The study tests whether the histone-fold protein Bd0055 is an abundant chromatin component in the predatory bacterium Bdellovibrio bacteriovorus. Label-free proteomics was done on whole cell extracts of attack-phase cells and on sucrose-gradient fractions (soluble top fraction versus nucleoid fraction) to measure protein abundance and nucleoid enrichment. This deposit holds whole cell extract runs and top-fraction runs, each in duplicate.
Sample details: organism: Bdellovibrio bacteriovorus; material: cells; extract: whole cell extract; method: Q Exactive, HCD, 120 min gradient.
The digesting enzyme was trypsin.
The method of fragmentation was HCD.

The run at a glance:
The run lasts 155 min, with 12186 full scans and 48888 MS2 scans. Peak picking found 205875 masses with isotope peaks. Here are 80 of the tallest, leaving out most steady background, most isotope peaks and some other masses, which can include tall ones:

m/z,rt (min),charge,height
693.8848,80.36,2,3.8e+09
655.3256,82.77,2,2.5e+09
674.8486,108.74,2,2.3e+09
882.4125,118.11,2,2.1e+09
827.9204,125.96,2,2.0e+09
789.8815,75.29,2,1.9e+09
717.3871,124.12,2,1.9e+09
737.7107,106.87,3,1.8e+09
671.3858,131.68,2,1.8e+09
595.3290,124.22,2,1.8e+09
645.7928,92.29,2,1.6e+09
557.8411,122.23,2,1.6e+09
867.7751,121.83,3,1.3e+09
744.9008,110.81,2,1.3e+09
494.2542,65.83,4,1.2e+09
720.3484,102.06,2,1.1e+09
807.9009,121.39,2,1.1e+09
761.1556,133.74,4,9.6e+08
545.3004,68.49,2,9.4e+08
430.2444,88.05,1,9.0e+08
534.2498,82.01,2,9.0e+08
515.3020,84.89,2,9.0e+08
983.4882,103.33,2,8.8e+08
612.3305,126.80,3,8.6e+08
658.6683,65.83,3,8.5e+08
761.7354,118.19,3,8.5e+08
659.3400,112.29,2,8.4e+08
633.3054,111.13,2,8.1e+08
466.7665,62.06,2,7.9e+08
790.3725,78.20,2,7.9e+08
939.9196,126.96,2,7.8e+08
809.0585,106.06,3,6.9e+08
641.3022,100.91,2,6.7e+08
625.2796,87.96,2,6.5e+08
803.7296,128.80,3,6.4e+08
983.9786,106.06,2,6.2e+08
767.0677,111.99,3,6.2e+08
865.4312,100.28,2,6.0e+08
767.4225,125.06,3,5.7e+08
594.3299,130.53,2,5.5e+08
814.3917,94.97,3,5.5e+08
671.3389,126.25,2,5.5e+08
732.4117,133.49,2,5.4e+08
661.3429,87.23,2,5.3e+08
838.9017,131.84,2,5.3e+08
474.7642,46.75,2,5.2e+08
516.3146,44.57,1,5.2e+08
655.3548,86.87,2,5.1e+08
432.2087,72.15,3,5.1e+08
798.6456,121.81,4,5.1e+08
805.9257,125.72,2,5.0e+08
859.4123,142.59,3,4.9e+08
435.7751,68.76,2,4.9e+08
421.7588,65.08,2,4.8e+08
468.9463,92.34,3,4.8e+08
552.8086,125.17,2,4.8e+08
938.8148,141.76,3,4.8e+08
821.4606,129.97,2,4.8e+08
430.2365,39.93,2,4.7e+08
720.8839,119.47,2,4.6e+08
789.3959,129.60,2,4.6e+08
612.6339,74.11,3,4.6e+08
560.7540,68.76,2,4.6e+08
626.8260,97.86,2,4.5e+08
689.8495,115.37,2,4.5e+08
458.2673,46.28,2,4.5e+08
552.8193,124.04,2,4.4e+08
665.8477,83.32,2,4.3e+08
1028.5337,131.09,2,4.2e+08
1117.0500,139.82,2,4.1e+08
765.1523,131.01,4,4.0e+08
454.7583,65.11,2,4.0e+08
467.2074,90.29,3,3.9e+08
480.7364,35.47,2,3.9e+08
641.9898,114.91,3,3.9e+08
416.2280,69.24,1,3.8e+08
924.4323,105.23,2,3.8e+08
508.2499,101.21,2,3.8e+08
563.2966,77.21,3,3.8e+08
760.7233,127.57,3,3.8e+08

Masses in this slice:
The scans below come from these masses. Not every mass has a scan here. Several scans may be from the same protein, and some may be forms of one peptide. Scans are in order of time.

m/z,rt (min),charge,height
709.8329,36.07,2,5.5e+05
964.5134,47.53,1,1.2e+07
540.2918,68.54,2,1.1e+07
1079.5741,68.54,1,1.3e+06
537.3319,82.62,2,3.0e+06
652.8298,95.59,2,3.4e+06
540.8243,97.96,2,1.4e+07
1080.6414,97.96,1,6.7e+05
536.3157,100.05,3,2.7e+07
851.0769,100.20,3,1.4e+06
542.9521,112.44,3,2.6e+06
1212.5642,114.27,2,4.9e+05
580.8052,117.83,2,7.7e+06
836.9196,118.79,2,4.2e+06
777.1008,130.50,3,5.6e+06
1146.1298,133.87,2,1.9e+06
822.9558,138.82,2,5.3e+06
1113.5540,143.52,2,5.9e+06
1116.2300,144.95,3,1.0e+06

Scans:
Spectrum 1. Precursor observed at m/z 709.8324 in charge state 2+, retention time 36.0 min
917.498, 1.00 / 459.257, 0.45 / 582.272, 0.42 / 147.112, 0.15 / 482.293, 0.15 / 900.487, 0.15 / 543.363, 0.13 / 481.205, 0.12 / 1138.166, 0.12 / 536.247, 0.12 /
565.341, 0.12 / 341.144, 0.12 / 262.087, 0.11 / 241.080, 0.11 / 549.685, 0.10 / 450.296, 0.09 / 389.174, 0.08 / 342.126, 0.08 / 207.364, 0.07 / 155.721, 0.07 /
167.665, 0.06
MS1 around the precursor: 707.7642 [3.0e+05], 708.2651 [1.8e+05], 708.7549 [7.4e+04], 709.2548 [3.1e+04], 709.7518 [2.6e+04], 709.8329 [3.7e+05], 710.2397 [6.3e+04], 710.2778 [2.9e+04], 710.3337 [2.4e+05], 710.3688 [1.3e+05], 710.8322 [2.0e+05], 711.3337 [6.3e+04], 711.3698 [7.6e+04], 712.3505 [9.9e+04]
Assignments: nothing assigned
First choice: none found

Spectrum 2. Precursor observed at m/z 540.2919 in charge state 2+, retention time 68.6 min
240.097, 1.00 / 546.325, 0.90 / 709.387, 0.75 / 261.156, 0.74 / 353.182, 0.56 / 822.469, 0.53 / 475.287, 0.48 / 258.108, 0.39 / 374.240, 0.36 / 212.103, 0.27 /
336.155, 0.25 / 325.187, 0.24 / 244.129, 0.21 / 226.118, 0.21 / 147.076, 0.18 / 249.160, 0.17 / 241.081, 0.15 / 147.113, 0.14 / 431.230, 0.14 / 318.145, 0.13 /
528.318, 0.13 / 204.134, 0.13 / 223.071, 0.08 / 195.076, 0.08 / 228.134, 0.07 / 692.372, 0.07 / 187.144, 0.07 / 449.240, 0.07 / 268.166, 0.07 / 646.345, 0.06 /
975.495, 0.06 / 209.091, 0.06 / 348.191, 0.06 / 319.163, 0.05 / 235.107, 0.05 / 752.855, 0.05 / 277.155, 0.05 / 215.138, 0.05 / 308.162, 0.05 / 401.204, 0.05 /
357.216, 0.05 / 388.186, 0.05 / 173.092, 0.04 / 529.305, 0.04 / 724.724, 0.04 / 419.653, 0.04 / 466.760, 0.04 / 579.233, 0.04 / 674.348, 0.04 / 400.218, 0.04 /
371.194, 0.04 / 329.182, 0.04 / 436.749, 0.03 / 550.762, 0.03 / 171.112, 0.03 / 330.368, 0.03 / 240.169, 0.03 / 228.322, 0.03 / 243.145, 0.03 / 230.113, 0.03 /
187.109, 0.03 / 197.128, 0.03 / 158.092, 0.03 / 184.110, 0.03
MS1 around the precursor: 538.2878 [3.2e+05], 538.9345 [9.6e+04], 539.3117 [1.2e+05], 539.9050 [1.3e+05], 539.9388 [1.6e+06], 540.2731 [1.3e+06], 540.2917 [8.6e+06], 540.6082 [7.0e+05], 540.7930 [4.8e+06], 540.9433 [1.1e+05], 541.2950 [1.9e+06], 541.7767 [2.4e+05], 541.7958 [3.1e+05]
Assignments: b2-H2O+ 240.097, y5+ 546.325, y6+ 709.387, y2+ 261.156, b3-H2O+ 353.182, y7+ 822.469, y4+ 475.287, b2+ 258.108, y3+ 374.240, int YAT 336.155, y2-NH3+ 244.129, int LY-CO 249.160, b2-NH3+ 241.081, y1+ 147.113, int YAT-H2O 318.145, y5-H2O+ 528.318, int TL-CO 187.144, int LYAT 449.240, int LYA 348.191, int YA 235.107, int LY 277.155, int TL 215.138, y3-NH3+ 357.216, int AT 173.092, y8-H2O++ 466.760, int ATLN 400.218, b3+ 371.194, int TLN 329.182, y2-H2O+ 243.145, a2+ 230.113, int TL-H2O 197.128
First choice: EQLYATLNK
Estimated probability: 99%
Likely co-fragmented peptide: LGGDDGKTEVVDIDGK (3+), giving b2+ 171.112, y2+ 204.134, b3+ 228.134, y3+ 319.163, y6+ 646.345, y9+ 975.495

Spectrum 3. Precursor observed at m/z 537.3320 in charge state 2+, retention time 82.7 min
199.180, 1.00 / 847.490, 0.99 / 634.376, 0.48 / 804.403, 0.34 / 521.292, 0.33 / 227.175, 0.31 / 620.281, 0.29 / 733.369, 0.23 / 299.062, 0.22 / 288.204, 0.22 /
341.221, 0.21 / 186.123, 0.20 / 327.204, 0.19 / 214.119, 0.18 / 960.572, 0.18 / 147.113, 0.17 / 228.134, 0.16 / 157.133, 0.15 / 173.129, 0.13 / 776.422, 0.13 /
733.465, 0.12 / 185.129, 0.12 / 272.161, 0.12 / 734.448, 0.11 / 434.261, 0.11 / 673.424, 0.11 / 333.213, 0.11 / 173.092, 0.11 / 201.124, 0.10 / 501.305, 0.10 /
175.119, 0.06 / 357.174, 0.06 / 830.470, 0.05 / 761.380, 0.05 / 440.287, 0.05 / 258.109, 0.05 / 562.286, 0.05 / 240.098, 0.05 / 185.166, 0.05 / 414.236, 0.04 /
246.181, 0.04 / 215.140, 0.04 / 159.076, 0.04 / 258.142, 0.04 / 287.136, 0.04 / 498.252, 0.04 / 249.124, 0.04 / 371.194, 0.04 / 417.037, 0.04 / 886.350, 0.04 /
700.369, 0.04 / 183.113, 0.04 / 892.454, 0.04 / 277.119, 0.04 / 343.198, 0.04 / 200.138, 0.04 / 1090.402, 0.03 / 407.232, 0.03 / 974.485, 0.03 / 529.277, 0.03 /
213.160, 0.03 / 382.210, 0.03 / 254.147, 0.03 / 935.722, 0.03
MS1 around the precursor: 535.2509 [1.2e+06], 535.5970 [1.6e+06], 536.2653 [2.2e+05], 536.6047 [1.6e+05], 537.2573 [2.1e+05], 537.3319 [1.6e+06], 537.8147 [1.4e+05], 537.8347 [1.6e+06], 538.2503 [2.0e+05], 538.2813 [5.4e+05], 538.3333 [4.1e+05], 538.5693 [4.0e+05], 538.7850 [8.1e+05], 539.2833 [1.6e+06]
Assignments: a2+ 199.180, y8+ 847.490, y6+ 634.376, y5+ 521.292, b2+ 227.175, b3+ 341.221, int NV-CO 186.123, int INV 327.204, int NV 214.119, y9+ 960.572, y1+ 147.113, int IN 228.134, int IS-CO 173.129, y4+ 434.261, y3+ 333.213, int IS 201.124, b4+ 440.287, int VI-CO 185.166, int NVIS 414.236, y2+ 246.181, int IS-H2O 183.113, int IN-CO 200.138, int VI 213.160
First choice: IINVISTSVK
Estimated probability: 98%

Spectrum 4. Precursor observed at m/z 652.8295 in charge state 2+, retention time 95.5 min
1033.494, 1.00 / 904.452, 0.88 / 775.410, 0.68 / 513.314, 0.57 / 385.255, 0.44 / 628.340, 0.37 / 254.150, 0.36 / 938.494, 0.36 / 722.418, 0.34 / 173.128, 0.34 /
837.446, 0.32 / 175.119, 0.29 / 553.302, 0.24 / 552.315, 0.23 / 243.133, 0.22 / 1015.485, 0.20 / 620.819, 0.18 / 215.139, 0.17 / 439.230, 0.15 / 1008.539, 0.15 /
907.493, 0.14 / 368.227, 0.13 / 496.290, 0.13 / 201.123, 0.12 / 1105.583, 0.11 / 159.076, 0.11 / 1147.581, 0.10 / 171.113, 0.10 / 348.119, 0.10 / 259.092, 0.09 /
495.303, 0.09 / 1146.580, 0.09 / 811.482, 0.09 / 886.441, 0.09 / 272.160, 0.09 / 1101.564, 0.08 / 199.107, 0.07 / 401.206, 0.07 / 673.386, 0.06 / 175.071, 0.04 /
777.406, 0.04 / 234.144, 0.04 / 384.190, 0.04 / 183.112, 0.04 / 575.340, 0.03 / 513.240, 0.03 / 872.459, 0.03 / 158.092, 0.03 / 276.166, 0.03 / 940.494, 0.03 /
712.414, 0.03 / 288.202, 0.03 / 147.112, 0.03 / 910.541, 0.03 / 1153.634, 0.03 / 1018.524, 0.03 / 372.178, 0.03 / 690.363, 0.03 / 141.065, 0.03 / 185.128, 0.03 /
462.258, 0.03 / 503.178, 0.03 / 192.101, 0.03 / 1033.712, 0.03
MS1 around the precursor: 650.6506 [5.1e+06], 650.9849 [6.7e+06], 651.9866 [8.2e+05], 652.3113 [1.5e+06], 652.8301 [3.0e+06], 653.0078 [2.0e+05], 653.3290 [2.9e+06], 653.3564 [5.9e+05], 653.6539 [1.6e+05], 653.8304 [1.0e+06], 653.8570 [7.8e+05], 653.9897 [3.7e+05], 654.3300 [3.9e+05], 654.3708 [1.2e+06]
Assignments: y8+ 1033.494, y7+ 904.452, y6+ 775.410, y4+ 513.314, y3+ 385.255, y5+ 628.340, b3-H2O+ 254.150, y1+ 175.119, int IE 243.133, y8-H2O+ 1015.485, int IE-CO 215.139, y3-NH3+ 368.227, y4-NH3+ 496.290, b2+ 159.076, y9+ isotope 1147.581, int EE 259.092, y4-H2O+ 495.303, y9+ 1146.580, y7-H2O+ 886.441, b3+ 272.160, b4+ 401.206, y1-NH3+ 158.092, y2+ 288.202, int IEE 372.178, b2-H2O+ 141.065
First choice: ASIEEFDQPLR
Estimated probability: 99%
Likely co-fragmented peptide: SIPTGQFLVESK (2+), giving y1+ 147.112, b2+ 201.123, y2+ 234.144, y4+ 462.258, y5+ 575.340, y8+ 907.493, y9+ 1008.539, y10+ 1105.583

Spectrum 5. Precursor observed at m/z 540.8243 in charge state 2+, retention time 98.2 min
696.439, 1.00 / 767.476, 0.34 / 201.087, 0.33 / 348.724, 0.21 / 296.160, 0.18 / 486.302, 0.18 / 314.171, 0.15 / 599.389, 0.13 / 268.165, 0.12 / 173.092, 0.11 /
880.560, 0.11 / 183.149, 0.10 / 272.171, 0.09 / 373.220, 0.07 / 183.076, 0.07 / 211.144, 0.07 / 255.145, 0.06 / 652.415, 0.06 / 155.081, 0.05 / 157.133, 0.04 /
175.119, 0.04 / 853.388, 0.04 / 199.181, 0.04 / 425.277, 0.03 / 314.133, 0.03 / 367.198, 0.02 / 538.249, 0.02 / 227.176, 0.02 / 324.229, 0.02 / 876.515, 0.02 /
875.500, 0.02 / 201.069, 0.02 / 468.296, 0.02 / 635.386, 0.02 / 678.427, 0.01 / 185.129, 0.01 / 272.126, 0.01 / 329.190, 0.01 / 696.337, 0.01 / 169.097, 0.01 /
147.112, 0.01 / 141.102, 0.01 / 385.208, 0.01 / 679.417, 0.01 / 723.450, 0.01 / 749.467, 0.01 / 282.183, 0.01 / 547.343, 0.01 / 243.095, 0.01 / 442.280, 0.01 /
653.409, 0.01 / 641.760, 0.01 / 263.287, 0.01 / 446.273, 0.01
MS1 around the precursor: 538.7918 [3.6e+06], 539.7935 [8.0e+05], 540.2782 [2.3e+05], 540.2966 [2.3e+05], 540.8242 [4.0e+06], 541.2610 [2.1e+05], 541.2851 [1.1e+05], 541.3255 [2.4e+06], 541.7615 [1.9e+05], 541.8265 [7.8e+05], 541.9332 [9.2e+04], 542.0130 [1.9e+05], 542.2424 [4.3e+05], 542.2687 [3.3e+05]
Assignments: y6+ 696.439, y7+ 767.476, b2+ 201.087, y6++ 348.724, b3-H2O+ 296.160, y4+ 486.302, b3+ 314.171, y5+ 599.389, a2+ 173.092, y8+ 880.560, int PL-CO 183.149, y2+ 272.171, y3+ 373.220, b2-H2O+ 183.076, int PL 211.144, y2-NH3+ 255.145, int AI-CO 157.133, y1+ 175.119, int LL-CO 199.181, int PLLT 425.277, b4-H2O+ 367.198, int LL 227.176, int PLL 324.229, y4-H2O+ 468.296, y6-H2O+ 678.427, int AI 185.129, int AP 169.097, int AP-CO 141.102, b4+ 385.208, y6-NH3+ 679.417, y7-H2O+ 749.467, int IAP 282.183
First choice: EAIAPLLTPR
Estimated probability: 99%

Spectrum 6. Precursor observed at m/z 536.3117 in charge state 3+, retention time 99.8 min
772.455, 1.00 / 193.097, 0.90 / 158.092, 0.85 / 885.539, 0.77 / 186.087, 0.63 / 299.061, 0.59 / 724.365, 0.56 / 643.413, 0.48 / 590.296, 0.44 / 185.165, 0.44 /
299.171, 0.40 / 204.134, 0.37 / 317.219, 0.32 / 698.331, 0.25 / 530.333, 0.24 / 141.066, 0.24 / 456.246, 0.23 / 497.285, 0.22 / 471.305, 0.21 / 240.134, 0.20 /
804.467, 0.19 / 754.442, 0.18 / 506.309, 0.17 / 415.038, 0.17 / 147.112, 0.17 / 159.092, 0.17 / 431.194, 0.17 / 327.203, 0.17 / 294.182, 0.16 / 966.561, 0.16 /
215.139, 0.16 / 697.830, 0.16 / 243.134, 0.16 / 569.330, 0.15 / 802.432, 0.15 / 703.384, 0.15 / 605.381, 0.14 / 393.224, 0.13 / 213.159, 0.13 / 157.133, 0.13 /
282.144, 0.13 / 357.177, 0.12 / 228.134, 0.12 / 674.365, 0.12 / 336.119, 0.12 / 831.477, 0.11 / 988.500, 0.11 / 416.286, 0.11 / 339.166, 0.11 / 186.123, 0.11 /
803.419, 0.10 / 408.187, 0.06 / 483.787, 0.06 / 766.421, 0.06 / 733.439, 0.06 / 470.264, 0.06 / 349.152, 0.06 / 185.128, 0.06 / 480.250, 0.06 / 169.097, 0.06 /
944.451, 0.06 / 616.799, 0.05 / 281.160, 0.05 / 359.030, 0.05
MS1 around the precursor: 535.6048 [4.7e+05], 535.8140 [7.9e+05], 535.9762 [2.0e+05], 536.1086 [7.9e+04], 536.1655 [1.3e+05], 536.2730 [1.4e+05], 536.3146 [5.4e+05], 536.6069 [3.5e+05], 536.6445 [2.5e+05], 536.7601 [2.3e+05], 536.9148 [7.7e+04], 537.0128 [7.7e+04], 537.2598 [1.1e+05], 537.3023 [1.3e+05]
Assignments: b9-H2O+ 885.539, y5+ 590.296, b8+ 804.467, b5+ 506.309, y1+ 147.112, b6-H2O++ 294.182, y6+ 703.384, b6+ 605.381, b4+ 393.224, b7+ 733.439
First choice: AAHLLVQAVLPSMQK with an M+1 precursor
Estimated probability: 99%

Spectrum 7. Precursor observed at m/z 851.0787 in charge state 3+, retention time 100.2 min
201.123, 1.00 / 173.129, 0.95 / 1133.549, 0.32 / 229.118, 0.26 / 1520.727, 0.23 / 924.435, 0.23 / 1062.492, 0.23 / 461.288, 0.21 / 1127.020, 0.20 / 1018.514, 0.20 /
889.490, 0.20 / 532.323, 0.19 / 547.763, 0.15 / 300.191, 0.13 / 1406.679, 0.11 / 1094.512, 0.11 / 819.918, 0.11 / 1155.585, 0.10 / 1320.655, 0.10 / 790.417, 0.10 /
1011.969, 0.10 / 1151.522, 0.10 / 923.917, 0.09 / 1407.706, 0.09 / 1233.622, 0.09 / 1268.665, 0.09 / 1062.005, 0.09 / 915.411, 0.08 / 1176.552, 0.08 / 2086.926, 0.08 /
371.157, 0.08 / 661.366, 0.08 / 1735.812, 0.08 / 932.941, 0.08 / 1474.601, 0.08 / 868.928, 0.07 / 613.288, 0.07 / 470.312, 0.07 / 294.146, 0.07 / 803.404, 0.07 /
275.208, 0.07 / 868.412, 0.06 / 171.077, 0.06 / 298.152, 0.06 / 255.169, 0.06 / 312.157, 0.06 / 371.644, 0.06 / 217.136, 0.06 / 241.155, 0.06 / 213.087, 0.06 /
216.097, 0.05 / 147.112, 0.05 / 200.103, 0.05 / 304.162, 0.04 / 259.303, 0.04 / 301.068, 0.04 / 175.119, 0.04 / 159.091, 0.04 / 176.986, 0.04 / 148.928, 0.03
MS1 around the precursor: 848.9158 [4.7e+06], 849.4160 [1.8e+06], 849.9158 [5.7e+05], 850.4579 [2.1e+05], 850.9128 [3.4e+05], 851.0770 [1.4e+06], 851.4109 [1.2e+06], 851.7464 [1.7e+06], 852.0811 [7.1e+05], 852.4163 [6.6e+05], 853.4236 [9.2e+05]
Assignments: b2+ 201.123, a2+ 173.129, y9+ 1133.549, int VE 229.118, y13+ 1520.727, y3+ 461.288, y8+ 1018.514, y7+ 889.490, y4+ 532.323, b3+ 300.191, y12+ 1406.679, y6+ 790.417, y16-NH3++ 923.917, y19++ 1062.005, y5+ 661.366, y15+ 1735.812, y2+ 275.208, y15++ 868.412, int NT 216.097, y1+ 147.112, int AQ 200.103, imm. W 159.091
First choice: SLVETSAQNTNSSVDEVEEAWKK
Estimated probability: 99%

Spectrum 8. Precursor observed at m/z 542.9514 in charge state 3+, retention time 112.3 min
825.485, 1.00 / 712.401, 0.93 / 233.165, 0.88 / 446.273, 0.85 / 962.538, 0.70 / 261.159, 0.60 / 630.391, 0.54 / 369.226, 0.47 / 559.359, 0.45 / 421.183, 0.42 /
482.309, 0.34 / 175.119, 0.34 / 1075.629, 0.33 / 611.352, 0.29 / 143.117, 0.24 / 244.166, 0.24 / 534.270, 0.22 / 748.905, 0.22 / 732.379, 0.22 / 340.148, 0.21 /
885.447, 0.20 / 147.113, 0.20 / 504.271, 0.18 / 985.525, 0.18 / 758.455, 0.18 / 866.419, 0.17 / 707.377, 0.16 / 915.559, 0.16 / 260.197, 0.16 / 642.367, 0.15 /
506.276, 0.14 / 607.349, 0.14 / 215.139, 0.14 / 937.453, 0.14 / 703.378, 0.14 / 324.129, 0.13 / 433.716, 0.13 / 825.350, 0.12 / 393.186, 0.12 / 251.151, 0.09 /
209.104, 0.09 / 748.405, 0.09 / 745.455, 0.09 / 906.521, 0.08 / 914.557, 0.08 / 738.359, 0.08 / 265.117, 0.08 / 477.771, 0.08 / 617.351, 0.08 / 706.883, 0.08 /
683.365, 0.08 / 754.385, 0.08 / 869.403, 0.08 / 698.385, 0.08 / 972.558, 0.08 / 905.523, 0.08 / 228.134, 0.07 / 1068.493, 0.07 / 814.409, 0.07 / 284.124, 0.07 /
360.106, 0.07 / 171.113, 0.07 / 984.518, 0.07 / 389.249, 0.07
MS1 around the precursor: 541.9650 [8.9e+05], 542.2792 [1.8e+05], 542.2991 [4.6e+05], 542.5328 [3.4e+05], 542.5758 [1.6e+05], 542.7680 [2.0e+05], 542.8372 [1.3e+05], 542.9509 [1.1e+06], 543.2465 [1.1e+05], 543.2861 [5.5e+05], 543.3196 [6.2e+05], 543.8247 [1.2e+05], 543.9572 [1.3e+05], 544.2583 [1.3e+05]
Assignments: y4+ 446.273, y9+ 962.538, y6+ 630.391, y5+ 559.359, int PDAH 421.183, y1+ 175.119, y10+ 1075.629, int PDAHI 534.270, y7+ 758.455, y12++ 642.367, int DAH 324.129, y14++ 748.405, y8+ isotope 906.521, b8+ 869.403, y8+ 905.523, b10+ 1068.493, int PDA 284.124, y3+ 389.249
First choice: MPDAHIGFQALGLTR
Estimated probability: 99%
Likely co-fragmented peptide: LFLTEIPPR (2+), giving b2+ 261.159, y3+ 369.226, y4+ 482.309, y5+ 611.352, y6+ 712.401, y7+ 825.485, y8+ 972.558

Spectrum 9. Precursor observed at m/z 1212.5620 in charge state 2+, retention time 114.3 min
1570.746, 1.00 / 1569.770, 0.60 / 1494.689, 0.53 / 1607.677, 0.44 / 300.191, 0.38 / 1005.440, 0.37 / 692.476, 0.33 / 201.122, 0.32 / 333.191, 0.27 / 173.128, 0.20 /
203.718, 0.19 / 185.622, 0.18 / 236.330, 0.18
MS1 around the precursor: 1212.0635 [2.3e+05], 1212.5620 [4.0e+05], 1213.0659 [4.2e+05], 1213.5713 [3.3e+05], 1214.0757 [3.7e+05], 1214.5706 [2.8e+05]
Assignments: b3+ 300.191, y8+ 1005.440, b2+ 201.122, y2+ 333.191, a2+ 173.128
First choice: SLVETSAQNTNSSVDEVEEAWK with an M+1 precursor
Estimated probability: 45%
Close rivals: SLVETSAQN(deam)TNSSVDEVEEAWK, probability 5%; SLVETSAQNTN(deam)SSVDEVEEAWK, probability 5%
Deamidation and a 13C precursor both add about 1 Da.

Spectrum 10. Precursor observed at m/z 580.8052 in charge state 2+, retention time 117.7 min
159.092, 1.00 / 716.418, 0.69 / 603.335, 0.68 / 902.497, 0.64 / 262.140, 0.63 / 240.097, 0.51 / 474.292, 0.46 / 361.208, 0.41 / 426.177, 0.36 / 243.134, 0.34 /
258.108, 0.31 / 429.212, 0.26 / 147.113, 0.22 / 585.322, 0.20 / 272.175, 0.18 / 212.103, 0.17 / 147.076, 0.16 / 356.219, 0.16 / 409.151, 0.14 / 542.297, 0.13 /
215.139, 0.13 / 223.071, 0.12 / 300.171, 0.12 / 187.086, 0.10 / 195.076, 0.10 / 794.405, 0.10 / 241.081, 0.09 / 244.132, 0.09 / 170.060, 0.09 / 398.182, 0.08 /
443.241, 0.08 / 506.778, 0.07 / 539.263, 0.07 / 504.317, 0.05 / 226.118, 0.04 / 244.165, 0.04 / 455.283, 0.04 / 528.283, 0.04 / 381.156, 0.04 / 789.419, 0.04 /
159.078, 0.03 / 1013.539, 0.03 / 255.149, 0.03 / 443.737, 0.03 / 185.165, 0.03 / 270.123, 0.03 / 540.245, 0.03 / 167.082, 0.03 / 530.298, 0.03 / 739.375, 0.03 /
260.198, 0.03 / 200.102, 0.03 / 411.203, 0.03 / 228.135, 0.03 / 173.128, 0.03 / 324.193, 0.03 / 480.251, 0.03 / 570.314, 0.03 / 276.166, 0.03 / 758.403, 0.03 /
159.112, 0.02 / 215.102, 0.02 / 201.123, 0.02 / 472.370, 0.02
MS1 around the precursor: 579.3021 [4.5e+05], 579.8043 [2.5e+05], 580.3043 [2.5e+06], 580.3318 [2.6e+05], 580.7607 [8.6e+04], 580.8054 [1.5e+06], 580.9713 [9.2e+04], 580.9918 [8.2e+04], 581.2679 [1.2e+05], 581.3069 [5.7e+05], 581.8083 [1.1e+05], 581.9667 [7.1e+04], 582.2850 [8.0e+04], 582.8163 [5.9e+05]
Assignments: imm. W 159.092, y6+ 716.418, y5+ 603.335, y7+ 902.497, y2+ 262.140, b2-H2O+ 240.097, y4+ 474.292, y3+ 361.208, b3-H2O+ 426.177, int LE 243.134, b2+ 258.108, int WLE 429.212, y1+ 147.113, y5-H2O+ 585.322, int WL-CO 272.175, int LEL 356.219, int WLEL 542.297, int LE-CO 215.139, int WL 300.171, b2-NH3+ 241.081, y2-H2O+ 244.132, y7-NH3++ 443.241, y8-H2O++ 506.778, b4-H2O+ 539.263, int LELV 455.283, y8-NH3+ 1013.539, b4-NH3+ 540.245, int WLE-H2O 411.203, int VD 215.102
First choice: EQWLELVDK with an M+1 precursor
Estimated probability: 99%

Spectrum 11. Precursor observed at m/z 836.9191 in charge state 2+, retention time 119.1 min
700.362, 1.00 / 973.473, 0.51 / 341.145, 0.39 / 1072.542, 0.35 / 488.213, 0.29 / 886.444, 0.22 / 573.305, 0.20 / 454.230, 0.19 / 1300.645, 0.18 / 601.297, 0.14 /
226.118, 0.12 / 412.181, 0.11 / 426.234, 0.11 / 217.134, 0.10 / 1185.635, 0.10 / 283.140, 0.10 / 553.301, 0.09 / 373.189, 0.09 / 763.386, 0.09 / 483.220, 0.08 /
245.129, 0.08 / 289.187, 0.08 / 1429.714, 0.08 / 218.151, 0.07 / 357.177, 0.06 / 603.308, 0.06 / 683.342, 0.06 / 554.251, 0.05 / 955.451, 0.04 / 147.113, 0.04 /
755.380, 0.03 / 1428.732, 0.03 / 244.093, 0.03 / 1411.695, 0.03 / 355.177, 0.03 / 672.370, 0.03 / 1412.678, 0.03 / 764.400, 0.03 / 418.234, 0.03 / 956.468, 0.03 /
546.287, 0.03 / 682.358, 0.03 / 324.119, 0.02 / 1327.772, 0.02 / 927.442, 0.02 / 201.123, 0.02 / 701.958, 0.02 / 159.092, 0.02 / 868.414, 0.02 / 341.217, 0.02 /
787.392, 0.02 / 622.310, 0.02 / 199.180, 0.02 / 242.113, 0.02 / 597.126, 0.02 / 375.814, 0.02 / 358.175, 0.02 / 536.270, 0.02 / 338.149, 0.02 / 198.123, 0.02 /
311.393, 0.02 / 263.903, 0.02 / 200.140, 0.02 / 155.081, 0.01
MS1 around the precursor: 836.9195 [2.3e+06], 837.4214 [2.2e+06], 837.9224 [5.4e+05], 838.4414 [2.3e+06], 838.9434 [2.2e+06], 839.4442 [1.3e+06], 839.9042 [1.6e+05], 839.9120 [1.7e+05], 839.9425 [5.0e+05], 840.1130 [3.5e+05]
Assignments: b6+ 700.362, b8+ 973.473, int PQD 341.145, y10+ 1072.542, b4+ 488.213, y8+ 886.444, a5+ 573.305, int PQDI 454.230, y12+ 1300.645, b5+ 601.297, int PQ 226.118, int PGQE 412.181, a2+ 217.134, y11+ 1185.635, int PGQ 283.140, int PQDIV 553.301, b3+ 373.189, y14++ 763.386, int PGQEA 483.220, b2+ 245.129, y3+ 289.187, y2+ 218.151, int QDI 357.177, y6+ 603.308, b6-NH3+ 683.342, b8-H2O+ 955.451, y1+ 147.113, y13+ 1428.732, int QD 244.093, y13-NH3+ 1411.695, b3-H2O+ 355.177, a6+ 672.370, y4+ 418.234, b8-NH3+ 956.468, y5+ 546.287, b6-H2O+ 682.358, y2-NH3+ 201.123, imm. W 159.092, b7+ 787.392, int PQ-CO 198.123, y2-H2O+ 200.140, int PG 155.081
First choice: FPQDIVSWPGQEAAK
Estimated probability: 99%

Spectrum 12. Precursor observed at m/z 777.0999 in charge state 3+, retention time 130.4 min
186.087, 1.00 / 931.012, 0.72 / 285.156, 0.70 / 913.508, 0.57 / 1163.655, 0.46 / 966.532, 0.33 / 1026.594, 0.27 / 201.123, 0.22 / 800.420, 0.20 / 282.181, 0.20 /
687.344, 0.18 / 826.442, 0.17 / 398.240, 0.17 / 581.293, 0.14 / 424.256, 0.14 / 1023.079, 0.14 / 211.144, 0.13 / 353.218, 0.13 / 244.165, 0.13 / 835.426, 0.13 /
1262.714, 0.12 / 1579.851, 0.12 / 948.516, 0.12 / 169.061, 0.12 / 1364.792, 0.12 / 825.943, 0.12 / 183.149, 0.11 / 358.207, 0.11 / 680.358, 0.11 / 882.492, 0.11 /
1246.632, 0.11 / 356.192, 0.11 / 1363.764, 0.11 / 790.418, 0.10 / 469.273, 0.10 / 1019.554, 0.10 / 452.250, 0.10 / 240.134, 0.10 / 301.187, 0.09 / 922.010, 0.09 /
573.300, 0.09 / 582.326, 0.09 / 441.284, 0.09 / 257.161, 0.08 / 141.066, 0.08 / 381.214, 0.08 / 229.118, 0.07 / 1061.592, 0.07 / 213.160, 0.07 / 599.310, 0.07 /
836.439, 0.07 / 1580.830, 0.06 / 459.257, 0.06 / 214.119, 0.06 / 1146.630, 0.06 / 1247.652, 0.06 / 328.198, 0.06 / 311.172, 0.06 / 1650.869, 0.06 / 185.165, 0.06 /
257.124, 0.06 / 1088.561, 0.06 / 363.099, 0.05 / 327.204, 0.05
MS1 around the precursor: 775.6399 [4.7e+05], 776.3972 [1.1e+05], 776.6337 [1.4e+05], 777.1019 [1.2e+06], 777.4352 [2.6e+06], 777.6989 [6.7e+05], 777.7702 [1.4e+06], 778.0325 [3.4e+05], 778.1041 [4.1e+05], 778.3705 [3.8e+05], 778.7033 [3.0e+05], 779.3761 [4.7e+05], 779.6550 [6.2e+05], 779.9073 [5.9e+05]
Assignments: b2+ 186.087, y18++ 931.012, b3+ 285.156, y9+ 913.508, y11+ 1163.655, b10+ 966.532, y10+ 1026.594, int TV 201.123, y8+ 800.420, int LAP 282.181, y7+ 687.344, y16++ isotope 826.442, b4+ 398.240, y20++ 1023.079, int PL 211.144, int APLA 353.218, y2+ 244.165, y12+ 1262.714, y15+ 1579.851, b10-H2O+ 948.516, b2-NH3+ 169.061, y16++ 825.943, int PL-CO 183.149, y4+ 358.207, y17++ 882.492, y13+ 1363.764, y15++ 790.418, b5+ 469.273, b5-NH3+ 452.250, y3+ 301.187, y18-H2O++ 922.010, y6+ 573.300, y11++ 582.326, a5+ 441.284, a3+ 257.161, b4-NH3+ 381.214, int VL 213.160, y5+ 459.257, int NV 214.119, y11-NH3+ 1146.630, y16+ 1650.869, int VL-CO 185.165, int NVL 327.204
First choice: ANVLAPLASETVHILLNNTGGPK
Estimated probability: 99%

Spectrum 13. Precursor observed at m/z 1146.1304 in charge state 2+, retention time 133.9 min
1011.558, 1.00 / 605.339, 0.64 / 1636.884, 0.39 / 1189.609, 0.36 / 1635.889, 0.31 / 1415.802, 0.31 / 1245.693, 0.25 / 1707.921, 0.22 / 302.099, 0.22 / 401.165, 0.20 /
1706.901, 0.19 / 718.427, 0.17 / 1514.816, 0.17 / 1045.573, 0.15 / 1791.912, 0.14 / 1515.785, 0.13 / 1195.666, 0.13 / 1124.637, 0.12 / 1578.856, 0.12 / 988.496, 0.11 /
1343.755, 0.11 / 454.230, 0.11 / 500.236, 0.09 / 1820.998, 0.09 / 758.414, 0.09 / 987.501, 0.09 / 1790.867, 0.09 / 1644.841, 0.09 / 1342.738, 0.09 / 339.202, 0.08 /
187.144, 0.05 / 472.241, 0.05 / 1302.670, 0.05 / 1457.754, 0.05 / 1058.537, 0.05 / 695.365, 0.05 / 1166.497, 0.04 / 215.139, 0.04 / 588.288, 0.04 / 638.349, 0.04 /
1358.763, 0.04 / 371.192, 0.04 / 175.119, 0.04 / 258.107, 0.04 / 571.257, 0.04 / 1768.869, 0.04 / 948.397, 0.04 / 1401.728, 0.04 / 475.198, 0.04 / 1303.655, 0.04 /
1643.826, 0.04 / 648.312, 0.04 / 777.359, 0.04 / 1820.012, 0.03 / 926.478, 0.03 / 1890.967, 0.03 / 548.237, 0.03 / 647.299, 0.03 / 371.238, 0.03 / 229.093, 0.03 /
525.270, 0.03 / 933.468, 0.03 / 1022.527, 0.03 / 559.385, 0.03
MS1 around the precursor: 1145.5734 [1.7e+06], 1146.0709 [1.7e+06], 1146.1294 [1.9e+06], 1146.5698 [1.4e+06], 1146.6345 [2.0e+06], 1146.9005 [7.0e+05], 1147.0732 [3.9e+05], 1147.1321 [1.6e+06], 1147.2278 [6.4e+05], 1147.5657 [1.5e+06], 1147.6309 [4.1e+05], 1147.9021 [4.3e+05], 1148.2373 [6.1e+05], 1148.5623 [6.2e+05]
Assignments: y5+ 605.339, y15+ isotope 1636.884, y15+ 1635.889, y13+ 1415.802, y11+ 1245.693, y16+ 1706.901, y6+ 718.427, y9+ 1045.573, y14+ 1578.856, b5-H2O+ 454.230, a2+ 187.144, b5+ 472.241, b8-H2O+ 695.365, b2+ 215.139, b7-H2O+ 638.349, y12+ 1358.763, int LAGE 371.192, y1+ 175.119, int AGE 258.107, y17+ 1820.012, b10+ 933.468
First choice: TLAGELAGYGITVNNVLPGYIR
Estimated probability: 90%

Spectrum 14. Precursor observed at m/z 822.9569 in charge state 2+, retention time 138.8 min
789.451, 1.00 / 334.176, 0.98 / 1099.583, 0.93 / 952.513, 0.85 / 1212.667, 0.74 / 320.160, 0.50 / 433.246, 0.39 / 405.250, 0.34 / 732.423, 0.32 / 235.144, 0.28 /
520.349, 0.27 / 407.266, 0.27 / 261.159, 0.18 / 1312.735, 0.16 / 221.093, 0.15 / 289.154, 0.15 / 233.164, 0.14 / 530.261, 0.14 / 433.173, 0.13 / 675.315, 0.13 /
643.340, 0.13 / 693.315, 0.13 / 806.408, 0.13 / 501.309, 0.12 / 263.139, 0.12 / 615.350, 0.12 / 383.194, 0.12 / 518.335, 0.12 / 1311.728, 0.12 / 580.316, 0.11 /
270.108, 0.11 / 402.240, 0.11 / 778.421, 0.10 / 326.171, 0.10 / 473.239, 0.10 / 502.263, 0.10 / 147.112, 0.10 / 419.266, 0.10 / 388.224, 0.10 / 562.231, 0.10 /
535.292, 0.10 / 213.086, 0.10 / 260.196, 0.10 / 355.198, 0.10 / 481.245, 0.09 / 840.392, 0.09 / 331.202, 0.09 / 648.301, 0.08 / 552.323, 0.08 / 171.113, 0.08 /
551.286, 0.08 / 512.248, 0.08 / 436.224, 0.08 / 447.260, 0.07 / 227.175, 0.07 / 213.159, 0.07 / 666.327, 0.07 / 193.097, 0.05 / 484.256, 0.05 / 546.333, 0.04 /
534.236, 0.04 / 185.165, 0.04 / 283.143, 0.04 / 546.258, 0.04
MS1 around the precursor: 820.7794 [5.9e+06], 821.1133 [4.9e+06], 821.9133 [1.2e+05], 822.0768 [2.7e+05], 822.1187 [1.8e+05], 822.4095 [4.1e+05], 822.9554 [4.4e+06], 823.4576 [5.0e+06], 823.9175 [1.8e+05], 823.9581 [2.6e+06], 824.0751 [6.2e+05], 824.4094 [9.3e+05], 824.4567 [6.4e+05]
Assignments: y7+ 789.451, b3+ 334.176, y9+ 1099.583, y8+ 952.513, y10+ 1212.667, int GYV 320.160, b4+ 433.246, a4+ 405.250, y6+ 732.423, int YV-CO 235.144, y4+ 520.349, y3+ 407.266, int LF 261.159, y11+ isotope 1312.735, int GY 221.093, int LF-CO 233.164, int YGPD 433.173, int YV 263.139, int GPDL 383.194, a5+ 518.335, y11+ 1311.728, int GPD 270.108, int PDL 326.171, int PDLF 473.239, y1+ 147.112, int PD 213.086, y2+ 260.196, int LFYG 481.245, b2+ 171.113, int VL 213.159, int GY-CO 193.097, b5+ 546.333, int VL-CO 185.165
First choice: LGYVLFYGPDLFLK
Estimated probability: 99%

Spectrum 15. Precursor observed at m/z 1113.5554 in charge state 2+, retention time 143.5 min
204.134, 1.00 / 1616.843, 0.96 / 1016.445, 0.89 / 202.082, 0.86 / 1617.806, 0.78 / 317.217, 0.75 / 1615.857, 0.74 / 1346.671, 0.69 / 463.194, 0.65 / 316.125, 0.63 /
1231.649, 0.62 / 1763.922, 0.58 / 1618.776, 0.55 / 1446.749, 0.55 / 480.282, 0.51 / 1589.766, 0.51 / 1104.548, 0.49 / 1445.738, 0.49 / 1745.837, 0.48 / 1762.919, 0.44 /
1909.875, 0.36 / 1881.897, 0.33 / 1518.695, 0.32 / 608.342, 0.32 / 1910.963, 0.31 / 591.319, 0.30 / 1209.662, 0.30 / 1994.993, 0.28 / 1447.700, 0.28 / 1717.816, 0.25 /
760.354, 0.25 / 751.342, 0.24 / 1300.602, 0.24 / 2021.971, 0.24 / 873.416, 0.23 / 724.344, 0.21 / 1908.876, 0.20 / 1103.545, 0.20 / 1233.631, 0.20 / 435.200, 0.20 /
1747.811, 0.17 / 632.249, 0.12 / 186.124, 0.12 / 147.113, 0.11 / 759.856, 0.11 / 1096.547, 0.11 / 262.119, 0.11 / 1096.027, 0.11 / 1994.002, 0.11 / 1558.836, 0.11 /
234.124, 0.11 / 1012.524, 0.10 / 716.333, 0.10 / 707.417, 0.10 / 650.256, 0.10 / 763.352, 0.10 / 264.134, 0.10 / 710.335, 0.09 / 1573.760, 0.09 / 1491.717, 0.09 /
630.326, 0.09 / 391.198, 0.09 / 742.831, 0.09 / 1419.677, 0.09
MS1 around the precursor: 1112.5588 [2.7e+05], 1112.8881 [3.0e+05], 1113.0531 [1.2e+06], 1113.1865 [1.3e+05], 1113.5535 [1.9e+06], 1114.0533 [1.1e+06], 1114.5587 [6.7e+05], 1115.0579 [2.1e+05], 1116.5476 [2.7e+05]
Assignments: nothing assigned
First choice: unassigned

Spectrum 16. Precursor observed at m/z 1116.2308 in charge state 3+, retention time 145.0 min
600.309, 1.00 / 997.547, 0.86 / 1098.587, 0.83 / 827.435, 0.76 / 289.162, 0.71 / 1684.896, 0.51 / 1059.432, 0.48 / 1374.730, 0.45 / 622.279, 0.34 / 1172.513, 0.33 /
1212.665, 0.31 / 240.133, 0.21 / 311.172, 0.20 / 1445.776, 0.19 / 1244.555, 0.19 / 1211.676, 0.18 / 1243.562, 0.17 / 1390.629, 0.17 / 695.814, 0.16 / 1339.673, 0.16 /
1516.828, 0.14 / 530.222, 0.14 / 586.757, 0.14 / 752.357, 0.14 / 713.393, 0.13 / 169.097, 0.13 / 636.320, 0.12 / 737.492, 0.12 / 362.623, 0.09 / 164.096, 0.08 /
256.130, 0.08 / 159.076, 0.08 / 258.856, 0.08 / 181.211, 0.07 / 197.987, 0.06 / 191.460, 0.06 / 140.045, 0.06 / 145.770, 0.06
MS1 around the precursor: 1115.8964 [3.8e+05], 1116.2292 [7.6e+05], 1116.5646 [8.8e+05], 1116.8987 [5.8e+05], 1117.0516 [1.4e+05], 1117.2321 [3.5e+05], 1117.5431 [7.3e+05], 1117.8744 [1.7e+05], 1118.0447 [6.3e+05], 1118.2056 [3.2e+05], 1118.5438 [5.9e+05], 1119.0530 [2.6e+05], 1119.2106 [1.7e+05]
Assignments: y6+ 600.309, y10+ 997.547, y11+ 1098.587, y8+ 827.435, y3+ 289.162, y17+ 1684.896, b10+ 1059.432, y13+ 1374.730, b11+ 1172.513, int PAA 240.133, int PAAA 311.172, y14+ 1445.776, b12+ isotope 1244.555, y12+ 1211.676, b12+ 1243.562, b13+ 1390.629, y15+ 1516.828, y7+ 713.393, int PA 169.097, int ASP 256.130, int AS 159.076
First choice: VGEPEEM(ox)AEAIAFLASPAAAYITGINLPVDGGR with an M+1 precursor
Estimated probability: 90%

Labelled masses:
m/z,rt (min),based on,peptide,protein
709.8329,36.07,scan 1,unassigned,-
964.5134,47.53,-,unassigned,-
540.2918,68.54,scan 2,EQLYATLNK,lgt
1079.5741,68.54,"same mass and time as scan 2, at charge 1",EQLYATLNK,lgt
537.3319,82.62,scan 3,IINVISTSVK,Putative short-chain dehydrogenase/reductase (Q6MQG2)
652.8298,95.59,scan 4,ASIEEFDQPLR,Putative short-chain dehydrogenase/reductase (Q6MQG2)
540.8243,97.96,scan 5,EAIAPLLTPR,lgt
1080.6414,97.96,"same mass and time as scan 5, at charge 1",EAIAPLLTPR,lgt
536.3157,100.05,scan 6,AAHLLVQAVLPSMQK with an M+1 precursor,Putative short-chain dehydrogenase/reductase (Q6MQG2)
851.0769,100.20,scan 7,SLVETSAQNTNSSVDEVEEAWKK,Putative short-chain dehydrogenase/reductase (Q6MQG2)
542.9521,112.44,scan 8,MPDAHIGFQALGLTR,lgt
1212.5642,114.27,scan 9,SLVETSAQNTNSSVDEVEEAWK with an M+1 precursor (only a guess),"Putative short-chain dehydrogenase/reductase (Q6MQG2), if the peptide is right"
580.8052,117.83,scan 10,EQWLELVDK with an M+1 precursor,lgt
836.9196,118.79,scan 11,FPQDIVSWPGQEAAK,lgt
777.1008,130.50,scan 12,ANVLAPLASETVHILLNNTGGPK,Putative short-chain dehydrogenase/reductase (Q6MQG2)
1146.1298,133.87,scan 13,TLAGELAGYGITVNNVLPGYIR,Putative short-chain dehydrogenase/reductase (Q6MQG2)
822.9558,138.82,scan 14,LGYVLFYGPDLFLK,lgt
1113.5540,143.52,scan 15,unassigned,-
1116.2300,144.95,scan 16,VGEPEEM(ox)AEAIAFLASPAAAYITGINLPVDGGR with an M+1 precursor,Putative short-chain dehydrogenase/reductase (Q6MQG2)

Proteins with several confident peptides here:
- Scans 2, 5, 8, 10, 11 and 14: 6 peptides of Phosphatidylglycerol--prolipoprotein diacylglyceryl transferase (lgt, P60967). These scans cover residues 69-82, 167-181, 197-205, 214-222, 236-245 and 297-311 of its 352 residues.
- Scans 3, 4, 6, 7, 12, 13 and 16: 7 peptides of Putative short-chain dehydrogenase/reductase (Bd0506, Q6MQG2). These scans cover residues 90-112, 119-129, 134-148, 154-163, 185-206, 212-234 and 241-273 of its 277 residues. Scan 9 may belong here too.